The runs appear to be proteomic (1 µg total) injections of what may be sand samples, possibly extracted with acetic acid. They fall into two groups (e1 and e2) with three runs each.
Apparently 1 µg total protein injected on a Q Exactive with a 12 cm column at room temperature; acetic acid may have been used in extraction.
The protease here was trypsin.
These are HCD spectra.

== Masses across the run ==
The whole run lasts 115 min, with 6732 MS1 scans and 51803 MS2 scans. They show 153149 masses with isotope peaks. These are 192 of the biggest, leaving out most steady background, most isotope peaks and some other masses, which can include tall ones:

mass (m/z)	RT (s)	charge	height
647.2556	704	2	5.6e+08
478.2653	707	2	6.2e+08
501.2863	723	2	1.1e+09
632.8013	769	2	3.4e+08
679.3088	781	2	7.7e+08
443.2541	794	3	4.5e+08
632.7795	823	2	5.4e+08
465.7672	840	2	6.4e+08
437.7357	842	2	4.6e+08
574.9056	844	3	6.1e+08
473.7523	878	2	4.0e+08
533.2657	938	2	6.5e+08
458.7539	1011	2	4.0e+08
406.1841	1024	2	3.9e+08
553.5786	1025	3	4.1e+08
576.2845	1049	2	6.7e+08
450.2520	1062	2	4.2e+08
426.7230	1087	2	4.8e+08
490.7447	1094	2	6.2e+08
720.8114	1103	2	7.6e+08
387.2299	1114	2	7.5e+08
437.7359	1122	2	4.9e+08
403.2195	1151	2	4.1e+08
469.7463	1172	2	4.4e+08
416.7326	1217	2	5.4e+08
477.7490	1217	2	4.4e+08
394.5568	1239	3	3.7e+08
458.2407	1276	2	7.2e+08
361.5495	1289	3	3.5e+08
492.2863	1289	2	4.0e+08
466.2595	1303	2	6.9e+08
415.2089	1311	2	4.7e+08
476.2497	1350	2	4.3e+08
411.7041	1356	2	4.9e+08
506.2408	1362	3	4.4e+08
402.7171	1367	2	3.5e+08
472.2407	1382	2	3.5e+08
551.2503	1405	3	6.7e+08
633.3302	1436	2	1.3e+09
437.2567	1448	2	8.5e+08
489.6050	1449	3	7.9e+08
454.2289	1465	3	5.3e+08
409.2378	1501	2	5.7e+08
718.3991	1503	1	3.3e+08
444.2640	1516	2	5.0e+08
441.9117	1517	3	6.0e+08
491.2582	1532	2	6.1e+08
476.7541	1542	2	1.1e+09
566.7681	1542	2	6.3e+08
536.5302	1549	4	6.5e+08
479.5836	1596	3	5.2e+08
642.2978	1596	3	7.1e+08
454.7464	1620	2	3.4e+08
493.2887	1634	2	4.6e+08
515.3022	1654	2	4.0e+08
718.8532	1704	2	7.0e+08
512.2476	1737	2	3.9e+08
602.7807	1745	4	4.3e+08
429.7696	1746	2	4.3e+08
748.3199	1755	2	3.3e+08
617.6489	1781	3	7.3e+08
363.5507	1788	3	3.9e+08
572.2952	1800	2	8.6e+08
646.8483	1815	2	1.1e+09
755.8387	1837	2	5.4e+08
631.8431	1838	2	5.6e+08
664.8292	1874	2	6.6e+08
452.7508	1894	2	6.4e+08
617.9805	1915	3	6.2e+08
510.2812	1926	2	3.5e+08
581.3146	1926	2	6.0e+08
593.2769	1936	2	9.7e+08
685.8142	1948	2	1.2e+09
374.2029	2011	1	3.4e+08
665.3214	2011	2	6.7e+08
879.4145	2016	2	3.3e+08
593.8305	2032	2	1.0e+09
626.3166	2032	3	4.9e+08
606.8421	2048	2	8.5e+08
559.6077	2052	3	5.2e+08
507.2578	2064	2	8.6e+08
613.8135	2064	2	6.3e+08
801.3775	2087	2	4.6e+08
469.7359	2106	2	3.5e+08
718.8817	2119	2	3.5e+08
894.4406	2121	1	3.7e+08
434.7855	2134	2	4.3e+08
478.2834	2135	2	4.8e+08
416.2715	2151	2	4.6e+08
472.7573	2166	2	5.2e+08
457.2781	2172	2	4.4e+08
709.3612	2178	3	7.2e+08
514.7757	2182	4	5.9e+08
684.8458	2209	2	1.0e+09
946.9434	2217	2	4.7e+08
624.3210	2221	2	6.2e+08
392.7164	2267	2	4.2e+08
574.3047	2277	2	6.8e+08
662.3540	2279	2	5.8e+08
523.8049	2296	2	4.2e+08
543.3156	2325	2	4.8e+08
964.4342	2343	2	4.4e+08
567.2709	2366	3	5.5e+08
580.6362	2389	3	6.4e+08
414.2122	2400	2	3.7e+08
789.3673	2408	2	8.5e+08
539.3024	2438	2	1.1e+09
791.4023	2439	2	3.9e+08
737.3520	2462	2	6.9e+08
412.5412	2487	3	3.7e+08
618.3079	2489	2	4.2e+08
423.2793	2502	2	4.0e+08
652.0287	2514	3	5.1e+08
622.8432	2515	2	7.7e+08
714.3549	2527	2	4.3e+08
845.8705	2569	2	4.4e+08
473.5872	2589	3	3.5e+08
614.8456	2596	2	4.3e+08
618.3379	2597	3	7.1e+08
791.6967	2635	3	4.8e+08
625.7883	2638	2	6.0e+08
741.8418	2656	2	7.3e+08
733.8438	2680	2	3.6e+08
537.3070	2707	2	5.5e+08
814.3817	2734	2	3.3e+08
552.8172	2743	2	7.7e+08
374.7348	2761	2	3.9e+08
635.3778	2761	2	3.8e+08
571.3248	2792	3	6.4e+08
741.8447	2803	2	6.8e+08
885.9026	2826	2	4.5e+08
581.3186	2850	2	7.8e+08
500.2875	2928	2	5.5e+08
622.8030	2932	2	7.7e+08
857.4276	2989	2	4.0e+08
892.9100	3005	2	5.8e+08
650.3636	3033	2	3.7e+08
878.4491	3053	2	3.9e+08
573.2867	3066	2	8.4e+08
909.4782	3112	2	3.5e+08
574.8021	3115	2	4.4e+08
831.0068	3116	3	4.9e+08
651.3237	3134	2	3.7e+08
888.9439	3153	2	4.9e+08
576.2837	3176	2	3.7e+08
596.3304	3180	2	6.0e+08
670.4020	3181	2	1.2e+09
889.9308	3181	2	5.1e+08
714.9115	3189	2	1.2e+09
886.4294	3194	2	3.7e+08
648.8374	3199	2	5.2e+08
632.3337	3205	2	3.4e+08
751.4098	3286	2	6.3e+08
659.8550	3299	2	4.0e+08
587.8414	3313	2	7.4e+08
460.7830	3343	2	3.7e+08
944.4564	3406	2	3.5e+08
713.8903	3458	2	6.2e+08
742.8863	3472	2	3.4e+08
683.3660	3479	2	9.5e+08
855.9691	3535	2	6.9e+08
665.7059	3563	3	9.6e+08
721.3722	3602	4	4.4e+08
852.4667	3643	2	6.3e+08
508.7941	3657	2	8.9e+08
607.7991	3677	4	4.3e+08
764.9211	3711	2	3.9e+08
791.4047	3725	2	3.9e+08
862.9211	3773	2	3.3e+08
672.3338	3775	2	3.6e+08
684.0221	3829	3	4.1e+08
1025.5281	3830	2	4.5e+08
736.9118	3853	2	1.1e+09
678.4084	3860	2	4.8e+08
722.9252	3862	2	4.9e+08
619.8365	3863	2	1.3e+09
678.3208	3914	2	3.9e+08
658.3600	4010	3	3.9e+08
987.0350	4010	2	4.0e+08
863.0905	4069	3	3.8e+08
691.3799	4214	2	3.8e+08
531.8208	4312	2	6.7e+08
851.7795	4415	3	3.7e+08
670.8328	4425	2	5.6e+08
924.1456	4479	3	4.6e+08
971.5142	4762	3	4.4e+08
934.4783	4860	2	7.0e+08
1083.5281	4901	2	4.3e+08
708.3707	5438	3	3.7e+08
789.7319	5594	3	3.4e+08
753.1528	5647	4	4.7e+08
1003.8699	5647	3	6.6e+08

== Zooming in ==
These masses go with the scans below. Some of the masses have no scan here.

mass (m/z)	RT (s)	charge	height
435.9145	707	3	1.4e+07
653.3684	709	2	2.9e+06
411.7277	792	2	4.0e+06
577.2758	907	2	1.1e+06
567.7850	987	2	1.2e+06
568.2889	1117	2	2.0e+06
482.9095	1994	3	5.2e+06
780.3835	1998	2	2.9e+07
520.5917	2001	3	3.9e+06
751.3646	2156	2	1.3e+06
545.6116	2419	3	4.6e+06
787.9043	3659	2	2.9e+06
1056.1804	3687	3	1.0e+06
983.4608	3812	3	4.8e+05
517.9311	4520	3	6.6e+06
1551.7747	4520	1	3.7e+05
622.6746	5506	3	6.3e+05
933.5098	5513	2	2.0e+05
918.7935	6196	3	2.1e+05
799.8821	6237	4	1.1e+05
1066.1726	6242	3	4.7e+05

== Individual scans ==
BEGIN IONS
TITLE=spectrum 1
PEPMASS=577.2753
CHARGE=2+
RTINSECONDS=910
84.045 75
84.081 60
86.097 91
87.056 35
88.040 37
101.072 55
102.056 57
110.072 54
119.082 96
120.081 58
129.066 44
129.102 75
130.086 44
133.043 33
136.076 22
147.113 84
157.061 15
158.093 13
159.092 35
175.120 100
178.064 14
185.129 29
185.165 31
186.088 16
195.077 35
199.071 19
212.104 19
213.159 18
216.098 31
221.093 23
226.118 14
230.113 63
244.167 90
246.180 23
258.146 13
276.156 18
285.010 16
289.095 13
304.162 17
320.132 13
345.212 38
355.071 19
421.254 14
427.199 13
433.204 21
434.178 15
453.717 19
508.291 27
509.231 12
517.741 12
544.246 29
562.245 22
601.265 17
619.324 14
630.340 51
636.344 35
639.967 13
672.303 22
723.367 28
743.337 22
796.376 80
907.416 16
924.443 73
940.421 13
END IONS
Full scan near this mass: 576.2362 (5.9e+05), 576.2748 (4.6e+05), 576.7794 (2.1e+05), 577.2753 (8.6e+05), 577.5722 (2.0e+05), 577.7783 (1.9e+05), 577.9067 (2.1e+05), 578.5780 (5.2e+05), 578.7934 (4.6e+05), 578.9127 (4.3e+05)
Best candidate: TQQC[Carbamidomethyl]QSFVR [0.99]
Fragment annotation:
175.120  y1
796.376  y6
84.045  imm. Q-NH3
924.443  y7
230.113  b2
120.081  imm. F
101.072  imm. Q
636.344  y5
133.043  imm. C(cam)
508.291  y4
212.104  b2-H2O
453.717  y7-H2O++
907.416  y7-NH3
421.254  y3
619.324  y5-NH3
158.093  y1-NH3
517.741  y8-H2O++

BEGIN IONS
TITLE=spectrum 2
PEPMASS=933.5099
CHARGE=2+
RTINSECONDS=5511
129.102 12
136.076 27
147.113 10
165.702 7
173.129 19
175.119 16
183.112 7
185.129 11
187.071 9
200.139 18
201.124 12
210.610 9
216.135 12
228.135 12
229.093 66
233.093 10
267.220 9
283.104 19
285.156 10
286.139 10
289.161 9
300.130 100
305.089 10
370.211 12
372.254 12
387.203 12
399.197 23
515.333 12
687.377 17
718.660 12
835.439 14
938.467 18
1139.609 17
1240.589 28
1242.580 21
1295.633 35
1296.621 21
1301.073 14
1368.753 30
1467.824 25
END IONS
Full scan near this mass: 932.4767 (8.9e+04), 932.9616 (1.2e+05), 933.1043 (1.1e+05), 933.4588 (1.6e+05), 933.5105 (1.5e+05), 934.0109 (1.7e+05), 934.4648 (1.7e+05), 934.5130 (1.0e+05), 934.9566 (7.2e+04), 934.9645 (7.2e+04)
Best candidate: NNAVVMYTLTVLETAVK [0.90]
Fragment annotation:
300.130  b3
229.093  b2
1368.753  y12
136.076  imm. Y
1467.824  y13
399.197  b4
173.129  int. TV-CO
283.104  b3-NH3
129.102  y1-H2O
201.124  int. TV
285.156  int. NAV
147.113  y1
183.112  int. TV-H2O

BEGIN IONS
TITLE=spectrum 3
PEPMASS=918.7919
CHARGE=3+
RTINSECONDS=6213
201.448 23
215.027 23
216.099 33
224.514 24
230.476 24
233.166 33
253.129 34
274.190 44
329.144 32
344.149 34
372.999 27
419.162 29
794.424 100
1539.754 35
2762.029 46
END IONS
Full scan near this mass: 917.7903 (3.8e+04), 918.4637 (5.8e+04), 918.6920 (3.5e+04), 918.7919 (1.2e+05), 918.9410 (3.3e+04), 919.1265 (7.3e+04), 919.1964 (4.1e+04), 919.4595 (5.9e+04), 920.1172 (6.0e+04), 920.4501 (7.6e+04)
Best candidate: LFPIVEEGLTDSGC[Carbamidomethyl]LDNVMEFLVR isolated at M+1 [0.60]
Fragment annotation:
794.424  y6
274.190  y2
1539.754  y13
233.166  a2
329.144  int. DNV

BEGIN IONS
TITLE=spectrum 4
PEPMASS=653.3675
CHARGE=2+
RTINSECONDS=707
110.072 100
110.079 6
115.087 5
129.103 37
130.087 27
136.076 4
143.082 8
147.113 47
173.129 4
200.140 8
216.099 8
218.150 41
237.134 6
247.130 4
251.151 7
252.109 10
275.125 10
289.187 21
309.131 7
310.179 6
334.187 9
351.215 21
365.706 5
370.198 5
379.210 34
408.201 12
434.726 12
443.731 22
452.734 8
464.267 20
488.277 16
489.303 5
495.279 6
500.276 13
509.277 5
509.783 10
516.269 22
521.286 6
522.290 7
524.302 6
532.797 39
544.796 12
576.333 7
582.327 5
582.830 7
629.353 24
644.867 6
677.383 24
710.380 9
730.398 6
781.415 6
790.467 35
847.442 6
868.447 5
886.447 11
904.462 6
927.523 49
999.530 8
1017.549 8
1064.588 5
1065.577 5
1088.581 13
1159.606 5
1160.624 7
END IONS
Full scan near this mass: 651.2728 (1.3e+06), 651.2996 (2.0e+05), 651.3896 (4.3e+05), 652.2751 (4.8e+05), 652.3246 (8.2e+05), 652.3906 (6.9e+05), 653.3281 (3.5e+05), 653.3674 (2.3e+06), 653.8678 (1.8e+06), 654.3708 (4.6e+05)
Best candidate: AAVHHLTSSLAAK [0.99]
Fragment annotation:
110.072  imm. H
927.523  y9
147.113  y1
218.150  y2
532.797  y10++
129.103  y1-H2O
790.467  y8
379.210  b4
130.087  y1-NH3
677.383  y7
629.353  b6
516.269  b5
443.731  b9-H2O++
289.187  y3
351.215  a4
464.267  y9++
500.276  b10-H2O++
1088.581  b11
544.796  b11++
886.447  b9-H2O
275.125  int. HH
143.082  b2
200.140  y2-H2O
1017.549  b10
999.530  b10-H2O
452.734  b9++
251.151  int. HL
582.830  y11++ M+1
576.333  y6
237.134  int. VH
904.462  b9
730.398  b7
509.277  b10++
582.327  y11++
365.706  b7++
489.303  y5
115.087  a2
1064.588  y10
247.130  int. HH-CO

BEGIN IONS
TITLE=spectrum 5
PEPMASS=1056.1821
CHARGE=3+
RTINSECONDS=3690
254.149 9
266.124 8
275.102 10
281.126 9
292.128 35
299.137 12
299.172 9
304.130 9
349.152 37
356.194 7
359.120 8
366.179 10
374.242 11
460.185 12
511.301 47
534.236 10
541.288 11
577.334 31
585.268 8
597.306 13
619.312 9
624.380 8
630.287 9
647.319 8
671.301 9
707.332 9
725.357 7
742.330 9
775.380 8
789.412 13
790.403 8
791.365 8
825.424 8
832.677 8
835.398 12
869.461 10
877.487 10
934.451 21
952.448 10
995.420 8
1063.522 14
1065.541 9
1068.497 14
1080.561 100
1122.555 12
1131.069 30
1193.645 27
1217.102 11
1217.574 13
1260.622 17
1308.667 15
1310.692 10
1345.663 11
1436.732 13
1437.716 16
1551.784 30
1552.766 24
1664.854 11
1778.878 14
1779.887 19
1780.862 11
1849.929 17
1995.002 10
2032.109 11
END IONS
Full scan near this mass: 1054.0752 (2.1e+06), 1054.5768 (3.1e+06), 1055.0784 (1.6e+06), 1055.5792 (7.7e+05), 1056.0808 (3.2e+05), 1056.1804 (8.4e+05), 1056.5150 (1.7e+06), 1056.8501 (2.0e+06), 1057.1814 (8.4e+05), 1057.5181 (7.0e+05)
Best candidate: GQYQGLSGDPNSLANLDQDLPNNMIHQVK [0.99]
Fragment annotation:
1080.561  y9
511.301  y4
349.152  b3
292.128  int. QY
1551.784  y13
1131.069  y20++
1193.645  y10
1779.887  y15 M+1
1260.622  y23++
1849.929  y16
1308.667  y11
1063.522  y9-NH3
1778.878  y15
1436.732  y12
299.137  int. PNS
1122.555  y20-NH3++
460.185  b4-NH3
1217.102  y22++
1664.854  y14
374.242  y3
1345.663  y25++
534.236  b5
869.461  y7
299.172  int. QGL
707.332  int. PNNMIH
281.126  int. PNS-H2O
630.287  b6-NH3
624.380  y5
266.124  int. HQ
791.365  b8
359.120  int. DQD
647.319  b6

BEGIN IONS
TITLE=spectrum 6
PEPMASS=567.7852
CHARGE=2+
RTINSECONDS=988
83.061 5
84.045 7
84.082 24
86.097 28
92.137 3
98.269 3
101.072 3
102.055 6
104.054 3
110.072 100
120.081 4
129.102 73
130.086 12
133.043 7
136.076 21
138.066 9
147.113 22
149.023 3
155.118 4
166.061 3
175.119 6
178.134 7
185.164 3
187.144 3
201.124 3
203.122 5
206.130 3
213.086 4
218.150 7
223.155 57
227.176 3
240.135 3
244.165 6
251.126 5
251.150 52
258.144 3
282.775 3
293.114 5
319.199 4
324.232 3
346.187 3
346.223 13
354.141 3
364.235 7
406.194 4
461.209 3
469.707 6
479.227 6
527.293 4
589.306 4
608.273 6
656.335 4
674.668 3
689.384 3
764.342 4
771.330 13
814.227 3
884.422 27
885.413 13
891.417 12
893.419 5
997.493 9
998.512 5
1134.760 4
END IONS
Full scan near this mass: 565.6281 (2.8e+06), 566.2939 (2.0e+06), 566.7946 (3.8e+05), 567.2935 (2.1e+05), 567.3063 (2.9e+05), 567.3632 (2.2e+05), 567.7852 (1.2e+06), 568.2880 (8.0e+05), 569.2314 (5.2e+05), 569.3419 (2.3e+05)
Best candidate: HLIYEC[Carbamidomethyl]TAK [0.99]
Fragment annotation:
110.072  imm. H
129.102  y1-H2O
223.155  a2
251.150  b2
86.097  imm. L/I
884.422  y7
84.082  imm. K-NH3
147.113  y1
136.076  imm. Y
771.330  y6
346.223  b3-H2O
130.086  y1-NH3
997.493  y8
364.235  b3
218.150  y2
133.043  imm. C(cam)
84.045  imm. E-H2O
102.055  imm. E
608.273  y5
479.227  y4
293.114  int. YE
319.199  y3
527.293  b4
656.335  b5
406.194  int. IYE
227.176  int. LI
461.209  y4-H2O
201.124  y2-NH3

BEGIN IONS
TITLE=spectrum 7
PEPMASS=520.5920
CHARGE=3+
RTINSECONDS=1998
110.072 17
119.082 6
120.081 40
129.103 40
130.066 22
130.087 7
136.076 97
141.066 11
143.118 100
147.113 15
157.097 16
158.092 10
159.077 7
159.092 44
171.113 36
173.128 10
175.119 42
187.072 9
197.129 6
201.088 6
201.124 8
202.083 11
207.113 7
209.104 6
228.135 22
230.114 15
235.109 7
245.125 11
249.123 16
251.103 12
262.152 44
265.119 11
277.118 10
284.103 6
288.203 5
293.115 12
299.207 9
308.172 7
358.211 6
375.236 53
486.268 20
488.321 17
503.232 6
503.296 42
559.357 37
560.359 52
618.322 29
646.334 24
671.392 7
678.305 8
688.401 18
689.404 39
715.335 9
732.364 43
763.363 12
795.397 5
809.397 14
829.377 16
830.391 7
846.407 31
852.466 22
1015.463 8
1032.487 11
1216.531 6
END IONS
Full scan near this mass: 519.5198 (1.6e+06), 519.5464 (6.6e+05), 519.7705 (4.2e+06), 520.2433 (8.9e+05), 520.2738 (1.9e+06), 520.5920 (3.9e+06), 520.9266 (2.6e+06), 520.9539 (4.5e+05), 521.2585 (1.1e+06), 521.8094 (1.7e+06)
Best candidate: AVGVSNWNNDQISR [0.99]
Fragment annotation:
143.118  a2
375.236  y3
262.152  y2
159.092  imm. W
732.364  y6
175.119  y1
503.296  y4
129.103  int. VG-CO
171.113  b2
846.407  y7
618.322  y5
228.135  b3
486.268  y4-NH3
829.377  y7-NH3
157.097  int. VG
1032.487  y8
202.083  int. SN
245.125  y2-NH3
173.128  int. IS-CO
158.092  y1-NH3
715.335  y6-NH3
201.124  int. IS
1015.463  y8-NH3
358.211  y3-NH3
1216.531  y10-NH3

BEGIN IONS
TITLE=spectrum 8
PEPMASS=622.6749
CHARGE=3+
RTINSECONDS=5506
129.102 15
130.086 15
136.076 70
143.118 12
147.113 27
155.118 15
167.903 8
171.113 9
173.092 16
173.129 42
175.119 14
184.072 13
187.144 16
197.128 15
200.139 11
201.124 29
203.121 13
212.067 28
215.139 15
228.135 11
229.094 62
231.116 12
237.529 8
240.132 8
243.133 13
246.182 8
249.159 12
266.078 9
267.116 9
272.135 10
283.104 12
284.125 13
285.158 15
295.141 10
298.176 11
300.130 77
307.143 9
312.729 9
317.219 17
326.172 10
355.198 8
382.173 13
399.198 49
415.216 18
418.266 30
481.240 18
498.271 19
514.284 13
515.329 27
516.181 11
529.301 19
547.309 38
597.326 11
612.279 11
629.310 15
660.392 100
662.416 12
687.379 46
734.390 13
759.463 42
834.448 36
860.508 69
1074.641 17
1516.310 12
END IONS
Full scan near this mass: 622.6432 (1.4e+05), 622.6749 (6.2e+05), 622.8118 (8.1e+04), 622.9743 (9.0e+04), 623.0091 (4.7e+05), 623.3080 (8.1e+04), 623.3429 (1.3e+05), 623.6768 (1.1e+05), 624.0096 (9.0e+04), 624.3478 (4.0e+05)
Same neutral mass as scan 2, in a different charge state and at about the same time. Shared peaks include that scan's b2, b3, b4 and y1.
Best candidate: NNAVVMYTLTVLETAVK [0.99]
Fragment annotation:
660.392  y6
300.130  b3
136.076  imm. Y
860.508  y8
229.094  b2
399.198  b4
759.463  y7
547.309  y5
418.266  y4
201.124  y4-NH3++
212.067  b2-NH3
147.113  y1
498.271  b5
529.301  y5-H2O
415.216  int. LETA
481.240  b5-NH3
1074.641  y10
317.219  y3
173.092  int. TA
187.144  int. TL-CO
130.086  y1-NH3
129.102  y1-H2O
285.158  int. NAV
197.128  int. TL-H2O
629.310  b6
215.139  int. TL
382.173  b4-NH3
203.121  int. VM-CO
243.133  int. LE
143.118  int. AV-CO
231.116  int. VM
283.104  b3-NH3
612.279  b6-NH3
272.135  a3
171.113  int. AV
246.182  y2

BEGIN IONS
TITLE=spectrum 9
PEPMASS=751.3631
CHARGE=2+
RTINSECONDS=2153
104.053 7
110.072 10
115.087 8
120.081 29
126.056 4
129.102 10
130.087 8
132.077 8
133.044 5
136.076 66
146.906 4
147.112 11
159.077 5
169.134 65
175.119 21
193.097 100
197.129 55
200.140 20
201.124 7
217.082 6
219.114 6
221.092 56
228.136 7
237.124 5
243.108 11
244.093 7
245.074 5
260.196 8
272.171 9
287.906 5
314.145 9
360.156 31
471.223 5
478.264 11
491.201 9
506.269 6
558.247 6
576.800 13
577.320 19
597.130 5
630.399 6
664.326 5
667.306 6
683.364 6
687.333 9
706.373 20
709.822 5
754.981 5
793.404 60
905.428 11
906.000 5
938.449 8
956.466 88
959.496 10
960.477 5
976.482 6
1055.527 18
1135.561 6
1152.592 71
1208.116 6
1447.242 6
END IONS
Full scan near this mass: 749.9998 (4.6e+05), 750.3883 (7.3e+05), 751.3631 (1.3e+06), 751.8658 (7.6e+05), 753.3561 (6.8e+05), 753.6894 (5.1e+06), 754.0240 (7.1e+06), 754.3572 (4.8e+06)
Best candidate: GYEPVYSEVTTTR [0.99]
Fragment annotation:
193.097  a2
956.466  y8
1152.592  y10
136.076  imm. Y
169.134  int. PV-CO
793.404  y7
221.092  b2
197.129  int. PV
175.119  y1
706.373  y6
1055.527  y9
576.800  y10++
478.264  y4
938.449  y8-H2O
201.124  int. VT
1135.561  y10-NH3
217.082  int. SE

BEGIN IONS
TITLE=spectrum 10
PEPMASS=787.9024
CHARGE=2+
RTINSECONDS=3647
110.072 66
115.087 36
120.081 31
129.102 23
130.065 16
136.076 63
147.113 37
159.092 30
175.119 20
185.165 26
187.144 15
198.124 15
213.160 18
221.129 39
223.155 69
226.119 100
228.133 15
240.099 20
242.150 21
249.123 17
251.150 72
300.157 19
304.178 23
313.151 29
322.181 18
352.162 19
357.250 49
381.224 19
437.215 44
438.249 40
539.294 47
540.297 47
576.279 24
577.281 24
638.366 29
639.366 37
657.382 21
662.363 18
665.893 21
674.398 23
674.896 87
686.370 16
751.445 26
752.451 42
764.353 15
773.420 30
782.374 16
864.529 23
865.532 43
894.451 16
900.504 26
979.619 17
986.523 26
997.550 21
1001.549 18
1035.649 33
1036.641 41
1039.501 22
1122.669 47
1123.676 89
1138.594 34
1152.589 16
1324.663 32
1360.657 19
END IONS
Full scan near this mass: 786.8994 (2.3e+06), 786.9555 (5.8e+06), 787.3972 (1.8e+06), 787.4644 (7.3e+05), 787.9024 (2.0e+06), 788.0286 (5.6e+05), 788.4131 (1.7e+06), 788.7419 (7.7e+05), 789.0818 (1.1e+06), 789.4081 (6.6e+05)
Best candidate: HLADPFTWSYPLK [0.99]
Fragment annotation:
251.150  b2
223.155  a2
110.072  imm. H
136.076  imm. Y
357.250  y3
437.215  b4
147.113  y1
1138.594  y9
1324.663  y11
120.081  imm. F
159.092  imm. W
129.102  y1-H2O
304.178  b3-H2O
300.157  int. LAD

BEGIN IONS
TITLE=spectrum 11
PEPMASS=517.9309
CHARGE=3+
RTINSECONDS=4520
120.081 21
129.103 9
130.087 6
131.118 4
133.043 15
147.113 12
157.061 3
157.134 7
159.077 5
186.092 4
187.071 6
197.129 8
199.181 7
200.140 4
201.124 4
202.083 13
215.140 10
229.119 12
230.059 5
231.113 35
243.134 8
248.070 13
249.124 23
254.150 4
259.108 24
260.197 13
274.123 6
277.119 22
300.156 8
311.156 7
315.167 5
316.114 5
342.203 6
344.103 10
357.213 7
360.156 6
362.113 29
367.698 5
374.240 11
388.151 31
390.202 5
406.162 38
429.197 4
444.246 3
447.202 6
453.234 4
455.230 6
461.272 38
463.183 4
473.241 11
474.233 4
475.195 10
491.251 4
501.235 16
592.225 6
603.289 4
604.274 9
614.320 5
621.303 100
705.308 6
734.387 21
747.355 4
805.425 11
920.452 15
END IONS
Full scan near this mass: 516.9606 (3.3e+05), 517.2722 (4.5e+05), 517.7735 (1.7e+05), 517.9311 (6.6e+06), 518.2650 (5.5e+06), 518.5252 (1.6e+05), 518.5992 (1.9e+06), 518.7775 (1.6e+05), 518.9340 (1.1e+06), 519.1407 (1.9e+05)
Best candidate: EFEIIDALC[Carbamidomethyl]SNLK [0.99]
Fragment annotation:
621.303  y5
461.272  y4
406.162  b3
388.151  b3-H2O
362.113  int. C[Carbamidomethyl]SN
259.108  b2-H2O
249.124  a2
277.119  b2
734.387  y6
120.081  imm. F
501.235  b4-H2O
133.043  imm. C(cam)
920.452  y8
260.197  y2
248.070  int. C[Carbamidomethyl]S
202.083  int. SN
147.113  y1
229.119  int. ID
374.240  y3
805.425  y7
215.140  int. EI-CO
475.195  int. LC[Carbamidomethyl]SN
344.103  int. C[Carbamidomethyl]SN-H2O
129.103  y1-H2O
604.274  y5-NH3
243.134  int. EI
300.156  int. IDA
311.156  y5++
357.213  y3-NH3
130.087  y1-NH3
342.203  int. IID
274.123  int. LC[Carbamidomethyl]
187.071  int. DA
390.202  int. FEI
159.077  int. DA-CO
230.059  int. C[Carbamidomethyl]S-H2O
614.320  b5-H2O
367.698  y6++
315.167  int. SNL
603.289  y5-H2O
747.355  b6
201.124  int. ID-CO
444.246  y4-NH3

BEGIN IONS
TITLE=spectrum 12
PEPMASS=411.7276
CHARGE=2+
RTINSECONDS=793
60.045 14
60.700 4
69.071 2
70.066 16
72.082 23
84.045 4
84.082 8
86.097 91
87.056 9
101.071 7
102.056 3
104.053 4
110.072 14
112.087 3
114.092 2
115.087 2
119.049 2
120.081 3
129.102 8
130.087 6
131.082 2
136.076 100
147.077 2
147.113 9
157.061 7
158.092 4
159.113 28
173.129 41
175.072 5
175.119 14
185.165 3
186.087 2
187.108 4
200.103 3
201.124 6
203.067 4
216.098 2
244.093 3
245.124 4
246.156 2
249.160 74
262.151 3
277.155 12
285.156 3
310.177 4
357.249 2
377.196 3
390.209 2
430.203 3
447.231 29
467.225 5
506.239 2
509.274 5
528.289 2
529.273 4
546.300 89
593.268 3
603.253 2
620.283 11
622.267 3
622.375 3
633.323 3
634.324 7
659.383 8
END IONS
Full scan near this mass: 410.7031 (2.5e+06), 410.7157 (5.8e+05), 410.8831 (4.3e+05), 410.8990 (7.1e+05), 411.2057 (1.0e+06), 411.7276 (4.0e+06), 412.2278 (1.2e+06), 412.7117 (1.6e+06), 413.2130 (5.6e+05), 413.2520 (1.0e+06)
Best candidate: YIVGQSR [0.99]
Fragment annotation:
136.076  imm. Y
86.097  imm. L/I
546.300  y5
249.160  a2
447.231  y4
72.082  imm. V
175.119  y1
60.045  imm. S
277.155  b2
659.383  y6
101.071  imm. Q
529.273  y5-NH3
158.092  y1-NH3
84.045  imm. Q-NH3
245.124  y2-NH3
262.151  y2
285.156  int. VGQ
112.087  imm. R-NH3
430.203  y4-NH3
390.209  y3
186.087  int. GQ
528.289  y5-H2O
216.098  int. QS

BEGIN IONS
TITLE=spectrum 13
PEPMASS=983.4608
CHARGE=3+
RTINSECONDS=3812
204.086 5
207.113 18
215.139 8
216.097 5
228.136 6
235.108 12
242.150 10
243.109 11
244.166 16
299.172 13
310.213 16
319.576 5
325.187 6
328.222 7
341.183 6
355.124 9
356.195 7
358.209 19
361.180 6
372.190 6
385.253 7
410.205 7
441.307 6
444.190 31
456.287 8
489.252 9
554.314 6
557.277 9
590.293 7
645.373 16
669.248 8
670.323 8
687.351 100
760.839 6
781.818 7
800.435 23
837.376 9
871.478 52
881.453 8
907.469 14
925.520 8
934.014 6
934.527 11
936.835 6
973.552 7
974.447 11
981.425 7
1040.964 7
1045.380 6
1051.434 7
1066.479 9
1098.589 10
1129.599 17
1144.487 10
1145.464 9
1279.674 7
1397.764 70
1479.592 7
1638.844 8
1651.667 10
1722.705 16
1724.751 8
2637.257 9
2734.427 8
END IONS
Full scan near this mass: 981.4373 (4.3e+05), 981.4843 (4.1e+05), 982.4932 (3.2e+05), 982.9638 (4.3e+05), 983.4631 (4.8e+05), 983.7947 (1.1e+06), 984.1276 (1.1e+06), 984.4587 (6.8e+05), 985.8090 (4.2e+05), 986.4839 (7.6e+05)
Best candidate: YAYDSIMHYN[Deamidated]GYTAAQNIAIPTMNPK [0.85]
Fragment annotation:
687.351  y6
871.478  y8
444.190  int. PTMN
800.435  y7
358.209  y3
207.113  a2
1722.705  b15
244.166  y2
299.172  int. NIA
235.108  b2
243.109  int. QN
1098.589  y10
1144.487  b9
1651.667  b14
489.252  y4
670.323  y6-NH3
981.425  b8
1479.592  b12
590.293  y5
1279.674  y12-H2O
781.818  b13-H2O++
356.195  int. QNI
341.183  y3-NH3
228.136  int. NI
372.190  int. TAAQ

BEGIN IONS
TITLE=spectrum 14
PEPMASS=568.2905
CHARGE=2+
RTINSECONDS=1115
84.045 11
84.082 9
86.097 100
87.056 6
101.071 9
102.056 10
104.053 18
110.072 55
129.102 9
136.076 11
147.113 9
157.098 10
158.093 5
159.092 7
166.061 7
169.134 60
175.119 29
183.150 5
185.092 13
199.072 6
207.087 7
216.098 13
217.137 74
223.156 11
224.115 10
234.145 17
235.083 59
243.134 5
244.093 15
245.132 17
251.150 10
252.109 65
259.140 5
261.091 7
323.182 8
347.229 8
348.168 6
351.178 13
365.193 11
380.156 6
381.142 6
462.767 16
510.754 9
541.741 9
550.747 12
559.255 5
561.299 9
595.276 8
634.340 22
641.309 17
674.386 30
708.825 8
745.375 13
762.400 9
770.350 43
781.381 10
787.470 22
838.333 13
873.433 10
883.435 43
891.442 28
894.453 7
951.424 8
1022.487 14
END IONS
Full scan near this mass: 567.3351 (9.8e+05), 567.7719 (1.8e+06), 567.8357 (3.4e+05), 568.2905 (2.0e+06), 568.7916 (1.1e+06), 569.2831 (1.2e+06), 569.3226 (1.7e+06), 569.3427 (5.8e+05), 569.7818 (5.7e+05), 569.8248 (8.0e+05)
Best candidate: IMEQGTELSK [0.99]
Fragment annotation:
86.097  imm. L/I
217.137  a2
891.442  y8
634.340  y6
104.053  imm. M
234.145  y2
245.132  b2
1022.487  y9
745.375  y7-NH3
84.045  imm. E-H2O
102.056  imm. E
873.433  y8-H2O
129.102  y1-H2O
101.071  imm. Q
762.400  y7
147.113  y1
84.082  imm. K-NH3
347.229  y3
559.255  b5
Likely also present: NHLEAMYTR, charge 2, m/z 567.77; its peaks: y1 175.119, b2 252.109, b3 365.193, y5 641.309, y6 770.350, y7 883.435

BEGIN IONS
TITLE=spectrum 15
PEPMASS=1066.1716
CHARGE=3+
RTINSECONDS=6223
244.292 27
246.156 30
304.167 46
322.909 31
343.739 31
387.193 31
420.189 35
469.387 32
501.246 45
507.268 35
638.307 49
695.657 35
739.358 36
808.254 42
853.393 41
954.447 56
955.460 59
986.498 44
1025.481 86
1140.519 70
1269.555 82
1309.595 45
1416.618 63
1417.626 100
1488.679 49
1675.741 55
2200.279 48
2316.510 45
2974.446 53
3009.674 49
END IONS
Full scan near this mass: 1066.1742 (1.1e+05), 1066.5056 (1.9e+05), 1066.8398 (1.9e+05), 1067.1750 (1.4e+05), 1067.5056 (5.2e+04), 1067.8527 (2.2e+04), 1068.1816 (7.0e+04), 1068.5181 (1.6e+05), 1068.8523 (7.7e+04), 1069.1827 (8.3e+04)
Best candidate: GFVAGSPSNTYIDIVSTAFEDATNTMNFAR [0.90]
Fragment annotation:
1417.626  y12 M+1
1025.481  y9
1269.555  y11
1140.519  y10
1416.618  y12
954.447  y8
1675.741  y15
638.307  y5
304.167  b3
1309.595  b13
501.246  b6-H2O
853.393  y7
739.358  y6
507.268  y4
246.156  y2

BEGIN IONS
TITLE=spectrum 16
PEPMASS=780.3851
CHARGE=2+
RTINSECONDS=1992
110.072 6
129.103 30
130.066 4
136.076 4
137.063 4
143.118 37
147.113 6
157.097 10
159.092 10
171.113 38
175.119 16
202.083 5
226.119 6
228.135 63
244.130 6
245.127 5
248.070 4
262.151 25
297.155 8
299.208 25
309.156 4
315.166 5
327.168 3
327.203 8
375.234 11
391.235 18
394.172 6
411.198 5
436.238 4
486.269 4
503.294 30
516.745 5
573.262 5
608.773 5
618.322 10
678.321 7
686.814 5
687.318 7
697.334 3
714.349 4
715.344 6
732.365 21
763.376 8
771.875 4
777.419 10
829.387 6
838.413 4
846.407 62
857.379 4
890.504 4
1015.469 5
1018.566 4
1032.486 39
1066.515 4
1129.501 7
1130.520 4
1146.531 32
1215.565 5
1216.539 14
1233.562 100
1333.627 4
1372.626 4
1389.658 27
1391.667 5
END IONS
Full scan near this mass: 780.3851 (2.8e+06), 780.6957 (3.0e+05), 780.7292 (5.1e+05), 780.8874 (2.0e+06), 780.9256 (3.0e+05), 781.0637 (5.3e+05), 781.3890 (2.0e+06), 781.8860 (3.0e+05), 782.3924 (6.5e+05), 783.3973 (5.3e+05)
The same neutral mass as scan 7, in a different charge state and at about the same time. Recurring here: scan 7's y1, y2, y3, y4, y5, y6, y7 and y8.
Best candidate: AVGVSNWNNDQISR [0.99]
Fragment annotation:
1233.562  y10
228.135  b3
846.407  y7
1032.486  y8
171.113  b2
143.118  a2
1146.531  y9
503.294  y4
129.103  int. VG-CO
1389.658  y12
262.151  y2
299.208  a4
732.365  y6
175.119  y1
1216.539  y10-NH3
375.234  y3
618.322  y5
159.092  imm. W
157.097  int. VG
327.203  b4
1129.501  y9-NH3
687.318  y12-NH3++ M+1
715.344  y6-NH3
829.387  y7-NH3
226.119  int. GVS-H2O
244.130  int. GVS
608.773  y10-NH3++
686.814  y12-NH3++
1015.469  y8-NH3
516.745  y8++
202.083  int. SN
245.127  y2-NH3
486.269  y4-NH3
771.875  precursor-NH3++
1372.626  y12-NH3
697.334  b7-NH3

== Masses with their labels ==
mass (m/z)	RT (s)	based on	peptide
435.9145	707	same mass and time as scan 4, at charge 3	AAVHHLTSSLAAK
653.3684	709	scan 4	AAVHHLTSSLAAK
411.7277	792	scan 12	YIVGQSR
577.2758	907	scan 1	TQQC[Carbamidomethyl]QSFVR
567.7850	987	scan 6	HLIYEC[Carbamidomethyl]TAK
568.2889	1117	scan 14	IMEQGTELSK
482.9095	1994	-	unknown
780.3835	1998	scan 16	AVGVSNWNNDQISR
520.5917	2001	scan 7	AVGVSNWNNDQISR
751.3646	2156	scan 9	GYEPVYSEVTTTR
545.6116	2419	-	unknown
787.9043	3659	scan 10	HLADPFTWSYPLK
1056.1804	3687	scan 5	GQYQGLSGDPNSLANLDQDLPNNMIHQVK
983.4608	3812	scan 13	YAYDSIMHYN[Deamidated]GYTAAQNIAIPTMNPK
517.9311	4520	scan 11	EFEIIDALC[Carbamidomethyl]SNLK
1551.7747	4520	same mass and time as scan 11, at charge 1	EFEIIDALC[Carbamidomethyl]SNLK
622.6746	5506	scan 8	NNAVVMYTLTVLETAVK
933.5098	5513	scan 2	NNAVVMYTLTVLETAVK
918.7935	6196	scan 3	LFPIVEEGLTDSGC[Carbamidomethyl]LDNVMEFLVR isolated at M+1 (uncertain)
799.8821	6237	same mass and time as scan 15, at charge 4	GFVAGSPSNTYIDIVSTAFEDATNTMNFAR
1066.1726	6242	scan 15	GFVAGSPSNTYIDIVSTAFEDATNTMNFAR